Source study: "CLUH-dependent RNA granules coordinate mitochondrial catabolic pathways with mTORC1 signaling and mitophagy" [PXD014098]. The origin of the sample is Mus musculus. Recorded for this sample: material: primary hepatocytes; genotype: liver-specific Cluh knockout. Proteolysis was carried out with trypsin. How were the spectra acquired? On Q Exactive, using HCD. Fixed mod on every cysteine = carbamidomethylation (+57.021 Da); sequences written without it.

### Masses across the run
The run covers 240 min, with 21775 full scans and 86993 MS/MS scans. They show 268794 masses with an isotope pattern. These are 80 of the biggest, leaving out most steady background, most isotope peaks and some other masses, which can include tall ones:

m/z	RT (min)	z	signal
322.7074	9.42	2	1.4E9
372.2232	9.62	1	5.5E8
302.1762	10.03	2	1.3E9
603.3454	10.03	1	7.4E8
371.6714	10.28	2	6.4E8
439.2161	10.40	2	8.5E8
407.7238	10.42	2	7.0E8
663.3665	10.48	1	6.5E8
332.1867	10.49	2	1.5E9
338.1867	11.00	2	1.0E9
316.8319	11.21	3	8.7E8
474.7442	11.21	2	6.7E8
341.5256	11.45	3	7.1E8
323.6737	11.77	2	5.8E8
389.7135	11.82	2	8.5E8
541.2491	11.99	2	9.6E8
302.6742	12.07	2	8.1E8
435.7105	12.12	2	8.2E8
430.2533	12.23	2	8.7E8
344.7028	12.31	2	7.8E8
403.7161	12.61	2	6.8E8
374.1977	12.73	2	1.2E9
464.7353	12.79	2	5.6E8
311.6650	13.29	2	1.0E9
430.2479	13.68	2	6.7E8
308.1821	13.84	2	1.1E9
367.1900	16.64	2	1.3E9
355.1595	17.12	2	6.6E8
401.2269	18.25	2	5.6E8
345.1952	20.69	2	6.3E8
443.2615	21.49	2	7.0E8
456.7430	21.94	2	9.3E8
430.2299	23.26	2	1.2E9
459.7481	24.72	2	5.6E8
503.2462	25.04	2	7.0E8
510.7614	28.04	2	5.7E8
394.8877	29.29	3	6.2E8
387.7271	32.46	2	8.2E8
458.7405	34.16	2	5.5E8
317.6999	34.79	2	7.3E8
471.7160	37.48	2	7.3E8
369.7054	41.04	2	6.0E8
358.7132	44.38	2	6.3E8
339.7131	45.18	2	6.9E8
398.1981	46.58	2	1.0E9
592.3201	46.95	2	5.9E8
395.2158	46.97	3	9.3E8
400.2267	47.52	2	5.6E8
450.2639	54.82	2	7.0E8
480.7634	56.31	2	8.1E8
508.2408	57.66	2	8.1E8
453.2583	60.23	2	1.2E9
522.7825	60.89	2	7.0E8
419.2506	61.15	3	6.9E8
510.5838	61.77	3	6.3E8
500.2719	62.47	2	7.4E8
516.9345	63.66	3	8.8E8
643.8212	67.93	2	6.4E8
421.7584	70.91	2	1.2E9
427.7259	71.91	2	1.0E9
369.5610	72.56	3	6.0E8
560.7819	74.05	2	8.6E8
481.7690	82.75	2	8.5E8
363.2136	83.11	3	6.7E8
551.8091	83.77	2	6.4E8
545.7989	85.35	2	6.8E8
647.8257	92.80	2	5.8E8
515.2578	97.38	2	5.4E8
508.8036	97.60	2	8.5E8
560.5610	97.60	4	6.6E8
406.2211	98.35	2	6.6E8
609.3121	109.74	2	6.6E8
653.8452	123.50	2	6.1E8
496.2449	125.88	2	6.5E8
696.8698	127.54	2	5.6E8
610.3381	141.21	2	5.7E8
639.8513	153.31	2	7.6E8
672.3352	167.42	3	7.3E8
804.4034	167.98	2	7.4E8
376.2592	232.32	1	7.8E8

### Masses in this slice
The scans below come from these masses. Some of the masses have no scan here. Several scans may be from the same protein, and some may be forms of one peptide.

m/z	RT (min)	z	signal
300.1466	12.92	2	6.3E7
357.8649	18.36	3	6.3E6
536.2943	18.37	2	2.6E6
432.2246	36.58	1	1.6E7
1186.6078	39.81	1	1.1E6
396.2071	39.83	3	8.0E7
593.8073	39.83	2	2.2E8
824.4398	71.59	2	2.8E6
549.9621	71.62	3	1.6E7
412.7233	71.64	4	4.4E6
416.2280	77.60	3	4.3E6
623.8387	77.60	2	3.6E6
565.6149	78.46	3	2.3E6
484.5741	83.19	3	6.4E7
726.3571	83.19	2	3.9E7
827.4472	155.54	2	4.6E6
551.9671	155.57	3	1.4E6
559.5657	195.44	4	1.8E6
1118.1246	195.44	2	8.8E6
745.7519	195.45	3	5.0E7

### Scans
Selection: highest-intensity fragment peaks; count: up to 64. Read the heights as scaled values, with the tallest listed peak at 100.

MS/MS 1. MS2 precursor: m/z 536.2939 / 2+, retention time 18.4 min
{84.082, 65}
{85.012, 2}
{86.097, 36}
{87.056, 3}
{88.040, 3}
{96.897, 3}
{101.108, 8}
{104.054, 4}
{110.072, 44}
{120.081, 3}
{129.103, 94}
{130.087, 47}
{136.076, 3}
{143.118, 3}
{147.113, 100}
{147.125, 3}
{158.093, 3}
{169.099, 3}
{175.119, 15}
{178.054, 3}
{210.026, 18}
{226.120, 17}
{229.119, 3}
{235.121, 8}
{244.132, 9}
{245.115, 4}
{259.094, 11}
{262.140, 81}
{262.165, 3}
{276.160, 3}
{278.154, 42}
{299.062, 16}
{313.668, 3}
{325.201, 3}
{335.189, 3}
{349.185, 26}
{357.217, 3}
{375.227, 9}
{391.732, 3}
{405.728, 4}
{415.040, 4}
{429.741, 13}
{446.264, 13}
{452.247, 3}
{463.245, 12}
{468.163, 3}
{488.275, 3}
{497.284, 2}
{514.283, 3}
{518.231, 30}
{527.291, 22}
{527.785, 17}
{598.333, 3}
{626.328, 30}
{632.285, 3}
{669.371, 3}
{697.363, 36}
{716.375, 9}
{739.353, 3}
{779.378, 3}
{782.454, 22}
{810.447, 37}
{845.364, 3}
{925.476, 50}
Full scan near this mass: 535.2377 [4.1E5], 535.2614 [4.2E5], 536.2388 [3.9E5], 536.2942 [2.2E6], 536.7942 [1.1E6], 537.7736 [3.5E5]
Annotated peaks: 147.11 [y1 +K], 262.14 [y2 +D], 375.23 [y3 +L], 446.26 [y4 +A], 452.25 [y8++], 169.10 [b2 +PA], 325.20 [b3 +R], 497.28 [b5 +TA], 626.33 [b6 +E], 313.67 [b6++], 697.36 [b7 +A], 349.19 [b7++], 810.45 [b8 +L], 405.73 [b8++], 925.48 [b9 +D], 463.25 [b9++], 129.10 [y1-H2O], 130.09 [y1-NH3], 244.13 [y2-H2O], 245.12 [y2-NH3], 357.22 [y3-H2O], 598.33 [a6], 669.37 [a7], 782.45 [a8], 527.29 [p-H2O++], 527.79 [p-NH3++], 229.12 [int(LD)], 84.08 [Imm-K-NH3], 86.10 [Imm-L/I], 88.04 [Imm-D], 101.11 [Imm-K]
Call: PARTAEALDK
Conf.: very high, 99%
Next best: none
Source protein: Long-chain-fatty-acid--CoA ligase 1 (Acsl1, P41216)

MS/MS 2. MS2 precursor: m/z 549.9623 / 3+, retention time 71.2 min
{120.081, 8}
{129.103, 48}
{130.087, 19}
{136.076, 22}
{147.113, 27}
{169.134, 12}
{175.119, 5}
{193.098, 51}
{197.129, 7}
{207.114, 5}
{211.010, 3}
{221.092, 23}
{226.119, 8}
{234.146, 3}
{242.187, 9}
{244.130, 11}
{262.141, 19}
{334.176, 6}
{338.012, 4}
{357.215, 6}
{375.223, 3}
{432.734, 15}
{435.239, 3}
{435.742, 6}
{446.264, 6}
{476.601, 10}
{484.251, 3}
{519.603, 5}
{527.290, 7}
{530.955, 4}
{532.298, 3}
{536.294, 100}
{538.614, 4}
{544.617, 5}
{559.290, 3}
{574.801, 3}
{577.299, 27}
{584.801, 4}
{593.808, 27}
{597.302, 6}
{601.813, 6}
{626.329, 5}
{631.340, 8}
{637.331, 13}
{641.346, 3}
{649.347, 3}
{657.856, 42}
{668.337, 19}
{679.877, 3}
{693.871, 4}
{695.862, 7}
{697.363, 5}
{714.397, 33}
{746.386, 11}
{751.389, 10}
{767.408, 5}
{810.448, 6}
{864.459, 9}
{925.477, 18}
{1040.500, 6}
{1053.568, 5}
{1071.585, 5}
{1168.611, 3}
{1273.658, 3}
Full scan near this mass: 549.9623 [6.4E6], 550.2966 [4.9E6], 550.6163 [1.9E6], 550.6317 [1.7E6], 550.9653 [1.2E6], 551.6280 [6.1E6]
Compared with scan 1, this peptide measures about 576.29 Da heavier. The peaks in common include that scan's y1, y2, y3 and y4. Shifted by that mass, divided by the ion's charge: scan 1's b6++ to 601.81 (b11++ here), b7 to 1273.66 (b12 here), b7++ to 637.33 (b12++ here), b8++ to 693.87 (b13++ here), b9++ to 751.39 (b14++ here).
Annotated peaks: 147.11 [y1 +K], 262.14 [y2 +D], 375.22 [y3 +L], 446.26 [y4 +A], 1071.59 [y10], 536.29 [y10++], 593.81 [y11++ +D], 657.86 [y12++ +K], 714.40 [y13++ +L], 476.60 [y13+++], 530.96 [y14+++ +Y], 221.09 [b2 +GY], 334.18 [b3 +L], 577.30 [b5 +KD], 601.81 [b11++], 1273.66 [b12 +A], 637.33 [b12++], 693.87 [b13++ +L], 751.39 [b14++ +D], 129.10 [y1-H2O], 130.09 [y1-NH3], 244.13 [y2-H2O], 357.22 [y3-H2O], 1053.57 [y10-H2O], 527.29 [y10-H2O++], 584.80 [y11-H2O++], 649.35 [y12-NH3++], 559.29 [b5-H2O], 193.10 [a2], 242.19 [int(LK)], 626.33 [int(PARTAE)], 136.08 [Imm-Y]
Call: GYLKDPARTAEALDK
Conf.: very high, 99%
Next best: none
Source protein: Long-chain-fatty-acid--CoA ligase 1 (Acsl1, P41216)

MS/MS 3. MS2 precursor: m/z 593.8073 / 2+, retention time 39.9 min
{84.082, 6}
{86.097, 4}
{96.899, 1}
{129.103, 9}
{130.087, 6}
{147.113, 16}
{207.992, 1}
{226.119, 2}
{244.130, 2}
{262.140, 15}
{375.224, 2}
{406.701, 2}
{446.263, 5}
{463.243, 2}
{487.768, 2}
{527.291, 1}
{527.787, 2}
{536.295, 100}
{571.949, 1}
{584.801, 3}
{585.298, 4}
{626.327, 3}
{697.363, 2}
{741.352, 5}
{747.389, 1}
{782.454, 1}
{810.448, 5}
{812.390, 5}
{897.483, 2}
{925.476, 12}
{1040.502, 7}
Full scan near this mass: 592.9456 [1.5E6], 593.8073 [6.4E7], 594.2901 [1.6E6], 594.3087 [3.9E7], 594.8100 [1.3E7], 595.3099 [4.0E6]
Against scan 1, this peptide measures about 115.03 Da heavier. Recurring here: that scan's y1, y2, y3 and y4. Moved by the same mass, divided by the ion's charge: that scan's b6 to 741.35 (b7 here), b7 to 812.39 (b8 here), b7++ to 406.70 (b8++ here), b8 to 925.48 (b9 here), b8++ to 463.24 (b9++ here).
Annotated peaks: 147.11 [y1 +K], 262.14 [y2 +D], 375.22 [y3 +L], 446.26 [y4 +A], 747.39 [y7 +TAE], 487.77 [y9++ +AR], 536.30 [y10++ +P], 741.35 [b7], 812.39 [b8 +A], 406.70 [b8++], 925.48 [b9 +L], 463.24 [b9++], 1040.50 [b10 +D], 129.10 [y1-H2O], 130.09 [y1-NH3], 244.13 [y2-H2O], 527.29 [y10-H2O++], 897.48 [a9], 584.80 [p-H2O++], 585.30 [p-NH3++], 626.33 [int(PARTAE)], 84.08 [Imm-K-NH3], 86.10 [Imm-L/I]
Call: DPARTAEALDK
Conf.: very high, 99%
Next best: none
Source protein: Long-chain-fatty-acid--CoA ligase 1 (Acsl1, P41216)

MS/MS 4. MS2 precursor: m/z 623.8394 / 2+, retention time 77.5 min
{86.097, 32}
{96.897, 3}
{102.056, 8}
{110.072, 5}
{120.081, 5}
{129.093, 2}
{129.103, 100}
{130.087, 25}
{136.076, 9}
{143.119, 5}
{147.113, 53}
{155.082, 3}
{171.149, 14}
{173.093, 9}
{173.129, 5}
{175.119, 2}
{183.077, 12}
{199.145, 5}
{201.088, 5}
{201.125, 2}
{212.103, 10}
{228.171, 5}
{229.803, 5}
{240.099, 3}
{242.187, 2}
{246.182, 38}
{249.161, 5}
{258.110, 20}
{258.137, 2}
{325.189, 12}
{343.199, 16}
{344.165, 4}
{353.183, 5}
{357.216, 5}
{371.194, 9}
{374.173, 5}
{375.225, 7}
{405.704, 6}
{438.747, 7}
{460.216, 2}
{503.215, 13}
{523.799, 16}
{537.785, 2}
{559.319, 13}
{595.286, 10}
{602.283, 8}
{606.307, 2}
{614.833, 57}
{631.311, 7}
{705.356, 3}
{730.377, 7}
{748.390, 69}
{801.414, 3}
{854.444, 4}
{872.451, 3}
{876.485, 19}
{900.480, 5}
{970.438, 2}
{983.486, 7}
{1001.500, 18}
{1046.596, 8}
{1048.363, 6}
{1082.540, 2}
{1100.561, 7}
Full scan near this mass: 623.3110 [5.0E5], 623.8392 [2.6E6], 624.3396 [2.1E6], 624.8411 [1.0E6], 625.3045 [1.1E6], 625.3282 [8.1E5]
Annotated peaks: 147.11 [y1 +K], 246.18 [y2 +V], 375.23 [y3 +Q[+0.9840]], 748.39 [y6 +PFE], 876.49 [y7 +K], 438.75 [y7++], 1046.60 [y9 +GL], 523.80 [y9++], 559.32 [y10++ +A], 201.09 [b2 +EA], 258.11 [b3 +G], 371.19 [b4 +L], 872.45 [b8], 1001.50 [b9 +Q[+0.9840]], 1100.56 [b10 +V], 129.10 [y1-H2O], 130.09 [y1-NH3], 228.17 [y2-H2O], 357.22 [y3-H2O], 730.38 [y6-H2O], 183.08 [b2-H2O], 240.10 [b3-H2O], 353.18 [b4-H2O], 854.44 [b8-H2O], 983.49 [b9-H2O], 102.06 [a1], 173.09 [a2], 343.20 [a4], 614.83 [p-H2O++], 242.19 [int(LK)], 374.17 [int(PFE)], 503.22 [int(PFEQ[+0.9840])], 602.28 [int(PFEQ[+0.9840]V)], 86.10 [Imm-L/I], 120.08 [Imm-F]
Call: EAGLKPFEQ[+0.9840]VK
Conf.: very high, 99%
Next best: none
Source protein: Long-chain-fatty-acid--CoA ligase 1 (Acsl1, P41216)

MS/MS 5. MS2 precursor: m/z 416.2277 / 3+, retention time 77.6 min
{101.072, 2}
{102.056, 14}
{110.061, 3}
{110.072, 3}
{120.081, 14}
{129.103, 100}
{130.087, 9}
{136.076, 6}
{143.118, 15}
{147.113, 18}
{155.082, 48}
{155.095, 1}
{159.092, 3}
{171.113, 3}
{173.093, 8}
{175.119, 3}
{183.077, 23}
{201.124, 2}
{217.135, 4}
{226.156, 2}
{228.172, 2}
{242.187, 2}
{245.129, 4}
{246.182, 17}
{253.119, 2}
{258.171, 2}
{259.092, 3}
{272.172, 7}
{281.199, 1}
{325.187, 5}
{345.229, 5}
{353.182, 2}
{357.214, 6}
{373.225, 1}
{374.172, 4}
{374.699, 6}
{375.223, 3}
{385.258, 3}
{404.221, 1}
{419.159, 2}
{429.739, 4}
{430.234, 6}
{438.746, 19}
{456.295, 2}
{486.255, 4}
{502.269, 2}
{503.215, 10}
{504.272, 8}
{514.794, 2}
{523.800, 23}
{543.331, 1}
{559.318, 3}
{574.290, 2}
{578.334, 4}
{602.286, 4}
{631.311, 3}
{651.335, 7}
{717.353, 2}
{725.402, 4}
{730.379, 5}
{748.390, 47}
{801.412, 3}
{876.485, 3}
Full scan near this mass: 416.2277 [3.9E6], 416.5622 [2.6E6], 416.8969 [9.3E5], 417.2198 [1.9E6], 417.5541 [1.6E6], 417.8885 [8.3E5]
Same neutral mass as scan 4, at another charge and at about the same time. Recurring here: that scan's y1, y2, y3, y6, y7, y7++, y9++ and y10++.
Annotated peaks: 147.11 [y1 +K], 246.18 [y2 +V], 375.22 [y3 +Q[+0.9840]], 504.27 [y4 +E], 651.34 [y5 +F], 748.39 [y6 +P], 374.70 [y6++], 876.49 [y7 +K], 438.75 [y7++], 523.80 [y9++ +GL], 559.32 [y10++ +A], 129.10 [y1-H2O], 130.09 [y1-NH3], 228.17 [y2-H2O], 357.21 [y3-H2O], 486.26 [y4-H2O], 730.38 [y6-H2O], 429.74 [y7-H2O++], 430.23 [y7-NH3++], 514.79 [y9-H2O++], 183.08 [b2-H2O], 353.18 [b4-H2O], 578.33 [b6-H2O], 725.40 [b7-H2O], 102.06 [a1], 173.09 [a2], 143.12 [int(GL-CO)], 171.11 [int(GL)], 217.14 [int(PF-CO)], 226.16 [int(KP)], 242.19 [int(LK)], 245.13 [int(PF)], 259.09 [int(EQ[+0.9840])], 373.23 [int(KPF)], 374.17 [int(PFE)], 502.27 [int(KPFE)], 503.22 [int(PFEQ[+0.9840])], 602.29 [int(PFEQ[+0.9840]V)], 120.08 [Imm-F]
Call: EAGLKPFEQ[+0.9840]VK
Conf.: very high, 99%
Next best: none
Source protein: Long-chain-fatty-acid--CoA ligase 1 (Acsl1, P41216)

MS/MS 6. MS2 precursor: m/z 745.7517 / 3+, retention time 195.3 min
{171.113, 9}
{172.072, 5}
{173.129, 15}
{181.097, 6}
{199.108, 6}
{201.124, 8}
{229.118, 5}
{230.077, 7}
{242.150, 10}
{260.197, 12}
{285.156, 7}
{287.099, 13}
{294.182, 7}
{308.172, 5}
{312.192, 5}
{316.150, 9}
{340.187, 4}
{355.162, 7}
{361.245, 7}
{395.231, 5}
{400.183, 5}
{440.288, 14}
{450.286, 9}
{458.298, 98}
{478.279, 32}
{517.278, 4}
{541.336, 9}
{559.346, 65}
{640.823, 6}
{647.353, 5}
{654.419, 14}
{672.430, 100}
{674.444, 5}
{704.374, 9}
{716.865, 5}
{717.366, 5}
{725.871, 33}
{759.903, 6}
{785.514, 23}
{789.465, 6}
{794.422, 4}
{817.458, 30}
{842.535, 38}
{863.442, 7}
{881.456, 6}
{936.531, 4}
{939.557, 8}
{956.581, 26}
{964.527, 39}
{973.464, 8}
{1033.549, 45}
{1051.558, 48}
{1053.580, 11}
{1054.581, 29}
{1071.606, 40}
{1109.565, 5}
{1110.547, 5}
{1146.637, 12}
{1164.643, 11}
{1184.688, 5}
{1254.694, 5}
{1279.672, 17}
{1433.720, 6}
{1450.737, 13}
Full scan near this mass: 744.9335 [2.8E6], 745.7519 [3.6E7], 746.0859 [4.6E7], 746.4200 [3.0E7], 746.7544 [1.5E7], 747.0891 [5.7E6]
Annotated peaks: 260.20 [y2 +LK], 361.25 [y3 +T], 458.30 [y4 +P], 559.35 [y5 +T], 672.43 [y6 +L], 785.51 [y7 +L], 842.54 [y8 +G], 956.58 [y9 +N], 1071.61 [y10 +D], 1184.69 [y11 +I], 171.11 [b2 +GI], 242.15 [b3 +A], 478.28 [b5 +VH], 704.37 [b7 +PE], 817.46 [b8 +L], 964.53 [b9 +F], 1051.56 [b10 +S], 1164.64 [b11 +I], 1279.67 [b12 +D], 1450.74 [b14 +NG], 725.87 [b14++], 440.29 [y4-H2O], 541.34 [y5-H2O], 654.42 [y6-H2O], 939.56 [y9-NH3], 1054.58 [y10-NH3], 1254.69 [y12-NH3], 1033.55 [b10-H2O], 517.28 [b10-H2O++], 1146.64 [b11-H2O], 1433.72 [b14-NH3], 716.87 [b14-H2O++], 450.29 [a5], 789.47 [a8], 936.53 [a9], 172.07 [int(NG)], 173.13 [int(SI-CO)], 181.10 [int(TP-H2O)], 199.11 [int(TP)], 201.12 [int(SI)], 229.12 [int(ID)], 230.08 [int(DN)], 285.16 [int(NGL)], 287.10 [int(DNG)], 294.18 [int(LTP-H2O)], 308.17 [int(AVH)], 312.19 [int(LTP)], 316.15 [int(SID)], 340.19 [int(PEL)], 400.18 [int(IDNG)], 717.37 [b14-H2O++ isotope]
Call: GIAVHPELFSIDNGLLTPTLK
Conf.: very high, 99%
Next best: none
Source protein: Long-chain-fatty-acid--CoA ligase 1 (Acsl1, P41216)

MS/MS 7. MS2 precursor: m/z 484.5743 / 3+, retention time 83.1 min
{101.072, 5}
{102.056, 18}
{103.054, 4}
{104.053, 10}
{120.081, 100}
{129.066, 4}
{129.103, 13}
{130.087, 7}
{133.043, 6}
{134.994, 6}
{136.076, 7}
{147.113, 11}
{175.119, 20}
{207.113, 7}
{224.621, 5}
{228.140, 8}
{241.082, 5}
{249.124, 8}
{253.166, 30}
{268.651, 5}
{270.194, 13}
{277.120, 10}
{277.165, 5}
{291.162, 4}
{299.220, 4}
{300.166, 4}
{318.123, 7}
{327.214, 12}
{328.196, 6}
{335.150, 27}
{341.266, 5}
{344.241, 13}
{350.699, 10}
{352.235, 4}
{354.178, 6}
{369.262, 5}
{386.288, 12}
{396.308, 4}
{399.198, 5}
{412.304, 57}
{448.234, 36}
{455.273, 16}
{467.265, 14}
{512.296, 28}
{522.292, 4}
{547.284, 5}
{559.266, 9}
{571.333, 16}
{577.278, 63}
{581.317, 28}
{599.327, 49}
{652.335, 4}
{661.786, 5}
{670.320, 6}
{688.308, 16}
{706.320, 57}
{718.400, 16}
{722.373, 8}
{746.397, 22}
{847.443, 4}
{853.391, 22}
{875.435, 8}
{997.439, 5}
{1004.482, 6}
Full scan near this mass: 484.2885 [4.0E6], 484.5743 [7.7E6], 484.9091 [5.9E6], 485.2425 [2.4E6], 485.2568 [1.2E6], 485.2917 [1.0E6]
Annotated peaks: 175.12 [y1 +R], 335.15 [y2 +C], 448.23 [y3 +L], 224.62 [y3++], 577.28 [y4 +E], 706.32 [y5 +E], 853.39 [y6 +F], 997.44 [y8 +GS], 327.21 [b3 +RGL], 455.27 [b4 +Q], 228.14 [b4++], 512.30 [b5 +G], 599.33 [b6 +S], 300.17 [b6++], 746.40 [b7 +F], 875.44 [b8 +E], 1004.48 [b9 +E], 318.12 [y2-NH3], 559.27 [y4-H2O], 688.31 [y5-H2O], 581.32 [b6-H2O], 291.16 [b6-H2O++], 299.22 [a3], 571.33 [a6], 718.40 [a7], 847.44 [a8], 249.12 [int(FE-CO)], 277.12 [int(FE)], 101.07 [Imm-Q], 102.06 [Imm-E], 120.08 [Imm-F], 133.04 [Imm-C(cam)]
Call: RGLQGSFEELCR
Conf.: very high, 99%
Next best: none
Source protein: Long-chain-fatty-acid--CoA ligase 1 (Acsl1, P41216)

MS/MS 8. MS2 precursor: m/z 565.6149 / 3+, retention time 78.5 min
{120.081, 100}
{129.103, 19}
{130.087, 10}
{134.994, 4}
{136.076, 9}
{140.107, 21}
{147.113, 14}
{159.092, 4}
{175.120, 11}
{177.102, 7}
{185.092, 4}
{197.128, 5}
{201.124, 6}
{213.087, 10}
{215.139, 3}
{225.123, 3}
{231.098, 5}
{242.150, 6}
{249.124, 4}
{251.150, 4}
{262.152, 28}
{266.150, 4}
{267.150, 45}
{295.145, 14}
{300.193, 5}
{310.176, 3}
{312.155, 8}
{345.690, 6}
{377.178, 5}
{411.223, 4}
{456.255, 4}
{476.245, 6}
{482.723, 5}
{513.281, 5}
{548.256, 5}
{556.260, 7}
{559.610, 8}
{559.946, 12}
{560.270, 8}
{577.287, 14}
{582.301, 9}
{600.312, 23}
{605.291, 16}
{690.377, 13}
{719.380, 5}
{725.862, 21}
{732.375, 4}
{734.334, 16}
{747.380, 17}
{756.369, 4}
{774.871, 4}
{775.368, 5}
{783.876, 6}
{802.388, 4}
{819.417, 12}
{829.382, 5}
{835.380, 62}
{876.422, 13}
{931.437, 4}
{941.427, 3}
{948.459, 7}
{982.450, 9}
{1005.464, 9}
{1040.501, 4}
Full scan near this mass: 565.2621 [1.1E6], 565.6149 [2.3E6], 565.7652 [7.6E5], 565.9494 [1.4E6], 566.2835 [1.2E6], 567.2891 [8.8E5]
Annotated peaks: 147.11 [y1 +K], 577.29 [y4 +CRN], 690.38 [y5 +L], 345.69 [y5++], 819.42 [y6 +E], 948.46 [y7 +E], 456.26 [b4], 513.28 [b5 +G], 600.31 [b6 +S], 747.38 [b7 +F], 876.42 [b8 +E], 1005.46 [b9 +E], 774.87 [b13++], 129.10 [y1-H2O], 130.09 [y1-NH3], 560.27 [y4-NH3], 802.39 [y6-NH3], 931.44 [y7-NH3], 582.30 [b6-H2O], 559.61 [p-H2O+++], 559.95 [p-NH3+++], 120.08 [Imm-F], 775.37 [b13++ isotope]
Call: RGLQ[+0.9840]GSFEELCRNK
Conf.: high, 95%
Next best: none
Source protein: Long-chain-fatty-acid--CoA ligase 1 (Acsl1, P41216)

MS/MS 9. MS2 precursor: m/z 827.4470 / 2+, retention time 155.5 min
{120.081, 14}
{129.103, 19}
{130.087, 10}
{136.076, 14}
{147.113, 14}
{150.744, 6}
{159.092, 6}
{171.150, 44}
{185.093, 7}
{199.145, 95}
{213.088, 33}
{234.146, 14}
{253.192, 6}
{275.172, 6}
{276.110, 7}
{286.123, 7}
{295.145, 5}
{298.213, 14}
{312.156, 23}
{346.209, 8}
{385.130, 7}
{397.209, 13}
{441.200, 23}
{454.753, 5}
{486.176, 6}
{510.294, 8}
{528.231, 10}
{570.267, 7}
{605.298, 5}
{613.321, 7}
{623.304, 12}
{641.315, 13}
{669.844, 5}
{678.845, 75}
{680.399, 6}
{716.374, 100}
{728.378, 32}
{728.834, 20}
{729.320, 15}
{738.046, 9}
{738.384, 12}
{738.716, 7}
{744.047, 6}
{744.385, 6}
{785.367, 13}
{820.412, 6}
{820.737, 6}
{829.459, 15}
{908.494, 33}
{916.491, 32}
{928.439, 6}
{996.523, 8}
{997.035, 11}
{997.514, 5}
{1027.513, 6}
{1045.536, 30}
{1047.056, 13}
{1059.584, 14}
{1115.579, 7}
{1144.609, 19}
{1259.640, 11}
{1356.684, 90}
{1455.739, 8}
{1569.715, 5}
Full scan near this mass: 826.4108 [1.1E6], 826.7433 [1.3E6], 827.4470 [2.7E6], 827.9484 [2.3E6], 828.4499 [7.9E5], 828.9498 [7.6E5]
Annotated peaks: 147.11 [y1 +K], 275.17 [y2 +Q], 346.21 [y3 +A], 716.37 [y6 +PSW], 829.46 [y7 +L], 916.49 [y8 +S], 1045.54 [y9 +E], 1144.61 [y10 +V], 1259.64 [y11 +D], 1356.68 [y12 +P], 678.85 [y12++], 1455.74 [y13 +V], 728.38 [y13++], 199.15 [b2 +VV], 298.21 [b3 +V], 510.29 [b5 +PD], 129.10 [y1-H2O], 130.09 [y1-NH3], 1027.51 [y9-H2O], 669.84 [y12-H2O++], 171.15 [a2], 185.09 [int(PS)], 213.09 [int(PD)], 312.16 [int(VPD)], 441.20 [int(PDVE)], 528.23 [int(PDVES)], 570.27 [int(PSWAQ)], 641.32 [int(PDVESL)], 159.09 [Imm-W]
Call: VVVPDVESLPSWAQK
Conf.: very high, 99%
Next best: none
Source protein: Long-chain-fatty-acid--CoA ligase 1 (Acsl1, P41216)

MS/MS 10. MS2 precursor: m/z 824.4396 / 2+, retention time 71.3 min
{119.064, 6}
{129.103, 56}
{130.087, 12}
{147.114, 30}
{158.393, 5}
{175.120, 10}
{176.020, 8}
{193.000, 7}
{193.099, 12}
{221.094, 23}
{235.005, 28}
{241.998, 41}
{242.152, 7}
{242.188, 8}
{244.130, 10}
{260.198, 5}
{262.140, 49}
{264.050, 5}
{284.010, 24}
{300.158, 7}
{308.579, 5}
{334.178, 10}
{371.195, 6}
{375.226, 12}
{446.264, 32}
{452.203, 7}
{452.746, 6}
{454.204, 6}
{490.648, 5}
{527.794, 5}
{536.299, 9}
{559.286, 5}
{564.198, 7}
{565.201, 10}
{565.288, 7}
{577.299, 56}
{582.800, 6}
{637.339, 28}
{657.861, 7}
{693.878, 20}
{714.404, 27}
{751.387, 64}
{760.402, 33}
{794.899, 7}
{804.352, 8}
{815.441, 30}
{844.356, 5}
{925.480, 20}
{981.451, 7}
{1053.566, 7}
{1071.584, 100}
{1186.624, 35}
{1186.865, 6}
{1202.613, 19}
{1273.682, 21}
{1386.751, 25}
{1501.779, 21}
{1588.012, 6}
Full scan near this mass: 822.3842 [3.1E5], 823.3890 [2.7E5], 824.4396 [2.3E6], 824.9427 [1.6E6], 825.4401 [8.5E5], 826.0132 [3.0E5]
Same neutral mass as scan 2, in a different charge state and at about the same time. The peaks in common include scan 2's y1, y2, y3, y4, y10, y10++, y12++ and y13++.
Annotated peaks: 147.11 [y1 +K], 262.14 [y2 +D], 375.23 [y3 +L], 446.26 [y4 +A], 1071.58 [y10], 536.30 [y10++], 1186.62 [y11 +D], 657.86 [y12++ +K], 714.40 [y13++ +L], 221.09 [b2 +GY], 334.18 [b3 +L], 577.30 [b5 +KD], 1202.61 [b11], 1273.68 [b12 +A], 637.34 [b12++], 1386.75 [b13 +L], 693.88 [b13++], 1501.78 [b14 +D], 751.39 [b14++], 129.10 [y1-H2O], 130.09 [y1-NH3], 244.13 [y2-H2O], 1053.57 [y10-H2O], 527.79 [y10-NH3++], 559.29 [b5-H2O], 193.10 [a2], 815.44 [p-H2O++], 242.19 [int(LK)], 300.16 [int(ALD)]
Call: GYLKDPARTAEALDK
Conf.: very high, 99%
Next best: none
Source protein: Long-chain-fatty-acid--CoA ligase 1 (Acsl1, P41216)

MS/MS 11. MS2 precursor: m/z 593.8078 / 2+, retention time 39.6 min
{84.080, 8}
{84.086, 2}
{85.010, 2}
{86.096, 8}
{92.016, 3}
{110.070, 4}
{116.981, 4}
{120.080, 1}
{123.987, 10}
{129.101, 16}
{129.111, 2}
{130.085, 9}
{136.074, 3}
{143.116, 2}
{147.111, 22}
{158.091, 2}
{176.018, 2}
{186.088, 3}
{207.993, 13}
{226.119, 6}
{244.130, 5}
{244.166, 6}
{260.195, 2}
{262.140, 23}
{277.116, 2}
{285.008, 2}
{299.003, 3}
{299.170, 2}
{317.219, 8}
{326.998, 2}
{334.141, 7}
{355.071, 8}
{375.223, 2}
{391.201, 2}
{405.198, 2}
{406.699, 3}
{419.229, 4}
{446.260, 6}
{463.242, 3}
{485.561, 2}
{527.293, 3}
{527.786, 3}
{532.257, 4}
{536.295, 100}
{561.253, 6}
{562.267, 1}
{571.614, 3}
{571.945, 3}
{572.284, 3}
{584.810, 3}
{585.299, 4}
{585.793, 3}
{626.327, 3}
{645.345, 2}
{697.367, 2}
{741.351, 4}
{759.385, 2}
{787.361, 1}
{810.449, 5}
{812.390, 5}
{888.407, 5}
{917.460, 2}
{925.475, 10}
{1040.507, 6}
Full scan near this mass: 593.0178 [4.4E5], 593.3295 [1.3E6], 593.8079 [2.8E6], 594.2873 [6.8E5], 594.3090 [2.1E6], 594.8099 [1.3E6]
Same precursor as scan 3 and at about the same time. Recurring here: that scan's b9, b9++, b10, y1, y2, y3, y4 and y10++.
Annotated peaks: 147.11 [y1 +K], 262.14 [y2 +D], 375.22 [y3 +L], 446.26 [y4 +A], 536.30 [y10++], 741.35 [b7], 812.39 [b8 +A], 406.70 [b8++], 925.48 [b9 +L], 463.24 [b9++], 1040.51 [b10 +D], 129.10 [y1-H2O], 130.09 [y1-NH3], 244.13 [y2-H2O], 527.29 [y10-H2O++], 527.79 [y10-NH3++], 585.30 [p-NH3++], 626.33 [int(PARTAE)], 84.08 [Imm-K-NH3], 86.10 [Imm-L/I]
Call: DPARTAEALDK
Conf.: very high, 98%
Next best: none
Source protein: Long-chain-fatty-acid--CoA ligase 1 (Acsl1, P41216)

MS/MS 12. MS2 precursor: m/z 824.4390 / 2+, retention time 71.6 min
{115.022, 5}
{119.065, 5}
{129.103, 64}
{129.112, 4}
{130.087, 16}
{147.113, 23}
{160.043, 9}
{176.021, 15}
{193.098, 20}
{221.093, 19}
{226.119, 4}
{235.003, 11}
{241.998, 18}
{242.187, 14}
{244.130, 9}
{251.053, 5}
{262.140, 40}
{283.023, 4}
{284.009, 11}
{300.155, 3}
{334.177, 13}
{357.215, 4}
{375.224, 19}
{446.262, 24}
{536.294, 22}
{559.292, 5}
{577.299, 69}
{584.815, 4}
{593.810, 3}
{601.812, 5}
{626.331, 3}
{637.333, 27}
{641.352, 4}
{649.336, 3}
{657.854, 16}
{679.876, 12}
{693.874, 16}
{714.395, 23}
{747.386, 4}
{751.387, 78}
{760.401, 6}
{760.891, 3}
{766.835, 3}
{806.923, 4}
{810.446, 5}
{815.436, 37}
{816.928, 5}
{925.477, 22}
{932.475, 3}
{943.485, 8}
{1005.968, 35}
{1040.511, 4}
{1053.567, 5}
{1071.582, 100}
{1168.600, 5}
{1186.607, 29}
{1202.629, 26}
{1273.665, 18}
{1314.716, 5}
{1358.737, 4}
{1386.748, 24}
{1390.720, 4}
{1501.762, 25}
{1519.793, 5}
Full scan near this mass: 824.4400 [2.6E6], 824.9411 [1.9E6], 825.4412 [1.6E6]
Same precursor as scan 10 and at about the same time. Recurring here: that scan's y2, y3, y4, y10, y10++, y11, y12++ and y13++.
Annotated peaks: 147.11 [y1 +K], 262.14 [y2 +D], 375.22 [y3 +L], 446.26 [y4 +A], 747.39 [y7 +TAE], 1071.58 [y10 +PAR], 536.29 [y10++], 1186.61 [y11 +D], 593.81 [y11++], 1314.72 [y12 +K], 657.85 [y12++], 714.40 [y13++ +L], 221.09 [b2 +GY], 334.18 [b3 +L], 577.30 [b5 +KD], 1202.63 [b11], 601.81 [b11++], 1273.67 [b12 +A], 637.33 [b12++], 1386.75 [b13 +L], 693.87 [b13++], 1501.76 [b14 +D], 751.39 [b14++], 129.10 [y1-H2O], 130.09 [y1-NH3], 244.13 [y2-H2O], 357.22 [y3-H2O], 1053.57 [y10-H2O], 1168.60 [y11-H2O], 649.34 [y12-NH3++], 559.29 [b5-H2O], 193.10 [a2], 1358.74 [a13], 815.44 [p-H2O++], 242.19 [int(LK)], 300.16 [int(ALD)], 626.33 [int(PARTAE)]
Call: GYLKDPARTAEALDK
Conf.: very high, 99%
Next best: none
Source protein: Long-chain-fatty-acid--CoA ligase 1 (Acsl1, P41216)

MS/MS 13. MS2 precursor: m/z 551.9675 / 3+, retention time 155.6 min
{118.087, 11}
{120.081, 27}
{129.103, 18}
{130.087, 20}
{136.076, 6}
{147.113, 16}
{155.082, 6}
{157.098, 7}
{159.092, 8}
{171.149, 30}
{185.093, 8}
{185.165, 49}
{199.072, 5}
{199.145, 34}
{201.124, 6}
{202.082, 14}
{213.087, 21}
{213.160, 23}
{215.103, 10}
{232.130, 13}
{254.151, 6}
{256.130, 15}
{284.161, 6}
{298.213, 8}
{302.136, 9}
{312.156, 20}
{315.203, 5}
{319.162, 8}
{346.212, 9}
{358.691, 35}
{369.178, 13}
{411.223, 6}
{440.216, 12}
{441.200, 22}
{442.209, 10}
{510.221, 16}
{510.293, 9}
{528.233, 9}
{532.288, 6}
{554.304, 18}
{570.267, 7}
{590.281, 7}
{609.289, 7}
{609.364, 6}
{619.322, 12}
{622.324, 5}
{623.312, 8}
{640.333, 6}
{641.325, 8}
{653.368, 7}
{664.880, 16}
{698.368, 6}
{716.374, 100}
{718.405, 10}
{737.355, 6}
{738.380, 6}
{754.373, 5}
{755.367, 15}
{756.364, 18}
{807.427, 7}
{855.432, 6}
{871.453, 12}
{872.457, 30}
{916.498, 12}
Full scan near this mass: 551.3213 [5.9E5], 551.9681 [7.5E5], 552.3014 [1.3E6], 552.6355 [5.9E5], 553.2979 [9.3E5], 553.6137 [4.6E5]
The same neutral mass as scan 9, in a different charge state and at about the same time. The peaks in common include that scan's b2, b3, b5, y1, y3, y6 and y8.
Annotated peaks: 147.11 [y1 +K], 346.21 [y3 +AQ], 532.29 [y4 +W], 619.32 [y5 +S], 716.37 [y6 +P], 358.69 [y6++], 916.50 [y8 +SL], 199.15 [b2 +VV], 298.21 [b3 +V], 510.29 [b5 +PD], 609.36 [b6 +V], 129.10 [y1-H2O], 130.09 [y1-NH3], 698.37 [y6-H2O], 807.43 [b8-H2O], 171.15 [a2], 312.16 [int(VPD)], 411.22 [int(VVPD)], 441.20 [int(PDVE)], 442.21 [int(PSWA)], 528.23 [int(PDVES)], 570.27 [int(PSWAQ)], 159.09 [Imm-W]
Call: VVVPDVESLPSWAQK
Conf.: very high, 99%
Next best: none
Source protein: Long-chain-fatty-acid--CoA ligase 1 (Acsl1, P41216)

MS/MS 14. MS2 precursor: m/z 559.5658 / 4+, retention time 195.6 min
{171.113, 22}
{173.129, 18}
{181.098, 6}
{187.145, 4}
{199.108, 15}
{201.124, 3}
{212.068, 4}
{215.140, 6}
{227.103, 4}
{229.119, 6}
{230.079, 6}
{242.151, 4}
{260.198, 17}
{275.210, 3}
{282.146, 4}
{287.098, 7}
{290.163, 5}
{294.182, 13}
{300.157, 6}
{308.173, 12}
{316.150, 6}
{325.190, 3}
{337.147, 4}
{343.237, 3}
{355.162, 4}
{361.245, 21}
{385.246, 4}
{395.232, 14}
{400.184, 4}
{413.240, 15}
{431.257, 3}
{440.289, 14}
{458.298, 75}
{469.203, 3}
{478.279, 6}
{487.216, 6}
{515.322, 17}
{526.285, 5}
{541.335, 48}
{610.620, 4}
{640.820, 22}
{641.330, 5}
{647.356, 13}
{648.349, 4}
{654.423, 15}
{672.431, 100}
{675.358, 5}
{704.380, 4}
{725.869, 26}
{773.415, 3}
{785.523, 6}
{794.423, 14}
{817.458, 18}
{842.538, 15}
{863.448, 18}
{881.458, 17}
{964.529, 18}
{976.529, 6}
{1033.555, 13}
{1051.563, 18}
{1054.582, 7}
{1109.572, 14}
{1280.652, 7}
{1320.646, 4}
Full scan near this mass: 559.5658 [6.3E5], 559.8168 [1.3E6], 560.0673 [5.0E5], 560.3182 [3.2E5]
Same neutral mass as scan 6, at another charge and at about the same time. Shared peaks include scan 6's b10, b14++, y2, y3, y4, y6, y7 and y8.
Annotated peaks: 260.20 [y2 +LK], 361.25 [y3 +T], 458.30 [y4 +P], 672.43 [y6 +LT], 785.52 [y7 +L], 842.54 [y8 +G], 171.11 [b2 +GI], 242.15 [b3 +A], 478.28 [b5 +VH], 704.38 [b7 +PE], 817.46 [b8 +L], 964.53 [b9 +F], 1051.56 [b10 +S], 526.29 [b10++], 725.87 [b14++], 343.24 [y3-H2O], 440.29 [y4-H2O], 541.34 [y5-H2O], 654.42 [y6-H2O], 1054.58 [y10-NH3], 1033.56 [b10-H2O], 773.42 [b15-H2O++], 173.13 [int(SI-CO)], 181.10 [int(TP-H2O)], 187.15 [int(LT-CO)], 199.11 [int(TP)], 201.12 [int(SI)], 215.14 [int(LT)], 227.10 [int(PE)], 229.12 [int(ID)], 230.08 [int(DN)], 282.15 [int(TPT-H2O)], 287.10 [int(DNG)], 300.16 [int(TPT)], 308.17 [int(AVH)], 316.15 [int(SID)], 385.25 [int(GLLT)], 400.18 [int(IDNG)], 413.24 [int(LTPT)]
Call: GIAVHPELFSIDNGLLTPTLK
Conf.: very high, 99%
Next best: none
Source protein: Long-chain-fatty-acid--CoA ligase 1 (Acsl1, P41216)

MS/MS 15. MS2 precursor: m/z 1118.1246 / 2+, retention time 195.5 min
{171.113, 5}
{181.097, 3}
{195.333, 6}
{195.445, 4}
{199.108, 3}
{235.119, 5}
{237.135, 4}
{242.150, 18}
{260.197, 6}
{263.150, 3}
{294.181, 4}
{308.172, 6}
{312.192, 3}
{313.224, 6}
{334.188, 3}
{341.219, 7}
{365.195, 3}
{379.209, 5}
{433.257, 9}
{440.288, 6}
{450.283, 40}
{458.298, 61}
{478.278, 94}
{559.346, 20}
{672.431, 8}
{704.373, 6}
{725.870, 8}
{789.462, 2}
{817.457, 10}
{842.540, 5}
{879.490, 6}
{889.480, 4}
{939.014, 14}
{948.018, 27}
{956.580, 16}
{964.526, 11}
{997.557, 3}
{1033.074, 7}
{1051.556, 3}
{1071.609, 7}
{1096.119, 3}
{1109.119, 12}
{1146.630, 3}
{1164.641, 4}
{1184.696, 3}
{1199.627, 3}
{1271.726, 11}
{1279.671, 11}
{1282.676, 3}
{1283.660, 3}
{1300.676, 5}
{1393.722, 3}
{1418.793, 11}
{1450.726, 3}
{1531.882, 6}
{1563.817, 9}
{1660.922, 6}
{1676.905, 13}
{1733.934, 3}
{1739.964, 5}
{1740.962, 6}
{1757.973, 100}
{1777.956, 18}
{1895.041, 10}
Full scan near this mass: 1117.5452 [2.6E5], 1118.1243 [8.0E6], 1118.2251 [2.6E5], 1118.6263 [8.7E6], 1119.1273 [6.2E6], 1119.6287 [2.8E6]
The same neutral mass as scan 14, in a different charge state and at about the same time. Recurring here: scan 14's b8, b9, b10, b14++, y2, y4, y6 and y8.
Annotated peaks: 260.20 [y2 +LK], 458.30 [y4 +PT], 559.35 [y5 +T], 672.43 [y6 +L], 842.54 [y8 +GL], 956.58 [y9 +N], 1071.61 [y10 +D], 1184.70 [y11 +I], 1271.73 [y12 +S], 1418.79 [y13 +F], 1531.88 [y14 +L], 1660.92 [y15 +E], 1757.97 [y16 +P], 879.49 [y16++], 1895.04 [y17 +H], 948.02 [y17++], 997.56 [y18++ +V], 1033.07 [y19++ +A], 171.11 [b2 +GI], 242.15 [b3 +A], 341.22 [b4 +V], 478.28 [b5 +H], 704.37 [b7 +PE], 817.46 [b8 +L], 964.53 [b9 +F], 1051.56 [b10 +S], 1164.64 [b11 +I], 1279.67 [b12 +D], 1393.72 [b13 +N], 1450.73 [b14 +G], 725.87 [b14++], 1563.82 [b15 +L], 1676.91 [b16 +L], 1777.96 [b17 +T], 889.48 [b17++], 440.29 [y4-H2O], 1739.96 [y16-H2O], 1740.96 [y16-NH3], 939.01 [y17-H2O++], 1146.63 [b11-H2O], 313.22 [a4], 450.28 [a5], 789.46 [a8], 1109.12 [p-H2O++], 181.10 [int(TP-H2O)], 199.11 [int(TP)], 235.12 [int(HP)], 237.14 [int(VH)], 294.18 [int(LTP-H2O)], 308.17 [int(AVH)], 312.19 [int(LTP)], 334.19 [int(VHP)]
Call: GIAVHPELFSIDNGLLTPTLK
Conf.: very high, 99%
Next best: none
Source protein: Long-chain-fatty-acid--CoA ligase 1 (Acsl1, P41216)

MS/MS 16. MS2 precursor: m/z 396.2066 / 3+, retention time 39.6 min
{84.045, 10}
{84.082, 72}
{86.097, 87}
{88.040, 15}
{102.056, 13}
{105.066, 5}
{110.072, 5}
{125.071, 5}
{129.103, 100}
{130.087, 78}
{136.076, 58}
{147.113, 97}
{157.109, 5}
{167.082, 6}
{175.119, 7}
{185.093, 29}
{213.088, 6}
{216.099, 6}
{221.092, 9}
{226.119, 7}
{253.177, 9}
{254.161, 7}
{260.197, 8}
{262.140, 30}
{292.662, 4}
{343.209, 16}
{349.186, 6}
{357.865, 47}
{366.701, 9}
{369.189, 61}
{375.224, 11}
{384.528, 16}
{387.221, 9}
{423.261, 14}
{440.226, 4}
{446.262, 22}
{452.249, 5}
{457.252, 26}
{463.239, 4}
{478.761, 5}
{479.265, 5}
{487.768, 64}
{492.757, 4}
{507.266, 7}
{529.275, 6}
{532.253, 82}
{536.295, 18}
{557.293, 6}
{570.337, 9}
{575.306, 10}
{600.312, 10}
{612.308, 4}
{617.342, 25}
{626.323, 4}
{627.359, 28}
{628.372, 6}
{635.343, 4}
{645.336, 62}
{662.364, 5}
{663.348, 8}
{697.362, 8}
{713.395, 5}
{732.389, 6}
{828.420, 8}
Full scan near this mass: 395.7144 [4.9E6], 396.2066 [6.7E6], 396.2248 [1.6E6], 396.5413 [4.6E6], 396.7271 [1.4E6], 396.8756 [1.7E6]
The same neutral mass as scan 3, in a different charge state and at about the same time. Recurring here: scan 3's b9++, y1, y2, y3, y4, y9++ and y10++.
Annotated peaks: 147.11 [y1 +K], 262.14 [y2 +D], 375.22 [y3 +L], 446.26 [y4 +A], 575.31 [y5 +E], 452.25 [y8++ +RTA], 487.77 [y9++ +A], 536.30 [y10++ +P], 357.87 [y10+++], 213.09 [b2 +DP], 440.23 [b4 +AR], 612.31 [b6 +TA], 463.24 [b9++ +EAL], 129.10 [y1-H2O], 130.09 [y1-NH3], 557.29 [y5-H2O], 478.76 [y9-H2O++], 88.04 [a1], 185.09 [a2], 626.32 [int(PARTAE)], 84.05 [Imm-E-H2O], 84.08 [Imm-K-NH3], 86.10 [Imm-L/I], 102.06 [Imm-E], 479.27 [y9-H2O++ isotope]
Call: DPARTAEALDK
Conf.: very high, 99%
Next best: none
Source protein: Long-chain-fatty-acid--CoA ligase 1 (Acsl1, P41216)

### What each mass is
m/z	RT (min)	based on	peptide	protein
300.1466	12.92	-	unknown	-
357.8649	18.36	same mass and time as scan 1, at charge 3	PARTAEALDK	Acsl1
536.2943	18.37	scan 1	PARTAEALDK	Acsl1
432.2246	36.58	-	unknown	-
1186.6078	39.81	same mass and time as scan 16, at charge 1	DPARTAEALDK	Acsl1
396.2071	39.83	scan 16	DPARTAEALDK	Acsl1
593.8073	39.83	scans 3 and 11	DPARTAEALDK	Acsl1
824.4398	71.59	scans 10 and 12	GYLKDPARTAEALDK	Acsl1
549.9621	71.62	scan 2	GYLKDPARTAEALDK	Acsl1
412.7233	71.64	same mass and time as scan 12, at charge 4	GYLKDPARTAEALDK	Acsl1
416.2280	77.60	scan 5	EAGLKPFEQ[+0.9840]VK	Acsl1
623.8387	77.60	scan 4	EAGLKPFEQ[+0.9840]VK	Acsl1
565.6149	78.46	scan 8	RGLQ[+0.9840]GSFEELCRNK	Acsl1
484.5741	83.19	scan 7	RGLQGSFEELCR	Acsl1
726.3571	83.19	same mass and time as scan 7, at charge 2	RGLQGSFEELCR	Acsl1
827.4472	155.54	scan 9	VVVPDVESLPSWAQK	Acsl1
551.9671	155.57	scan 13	VVVPDVESLPSWAQK	Acsl1
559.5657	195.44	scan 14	GIAVHPELFSIDNGLLTPTLK	Acsl1
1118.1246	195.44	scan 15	GIAVHPELFSIDNGLLTPTLK	Acsl1
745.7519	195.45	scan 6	GIAVHPELFSIDNGLLTPTLK	Acsl1

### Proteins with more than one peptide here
- Scans 1, 2, 3, 4, 5, 6, 7, 8, 9, 10, 11, 12, 13, 14, 15 and 16: 8 peptides of Long-chain-fatty-acid--CoA ligase 1 (Acsl1, P41216). These scans cover residues 519-533, 601-629 and 645-676 of its 699 residues.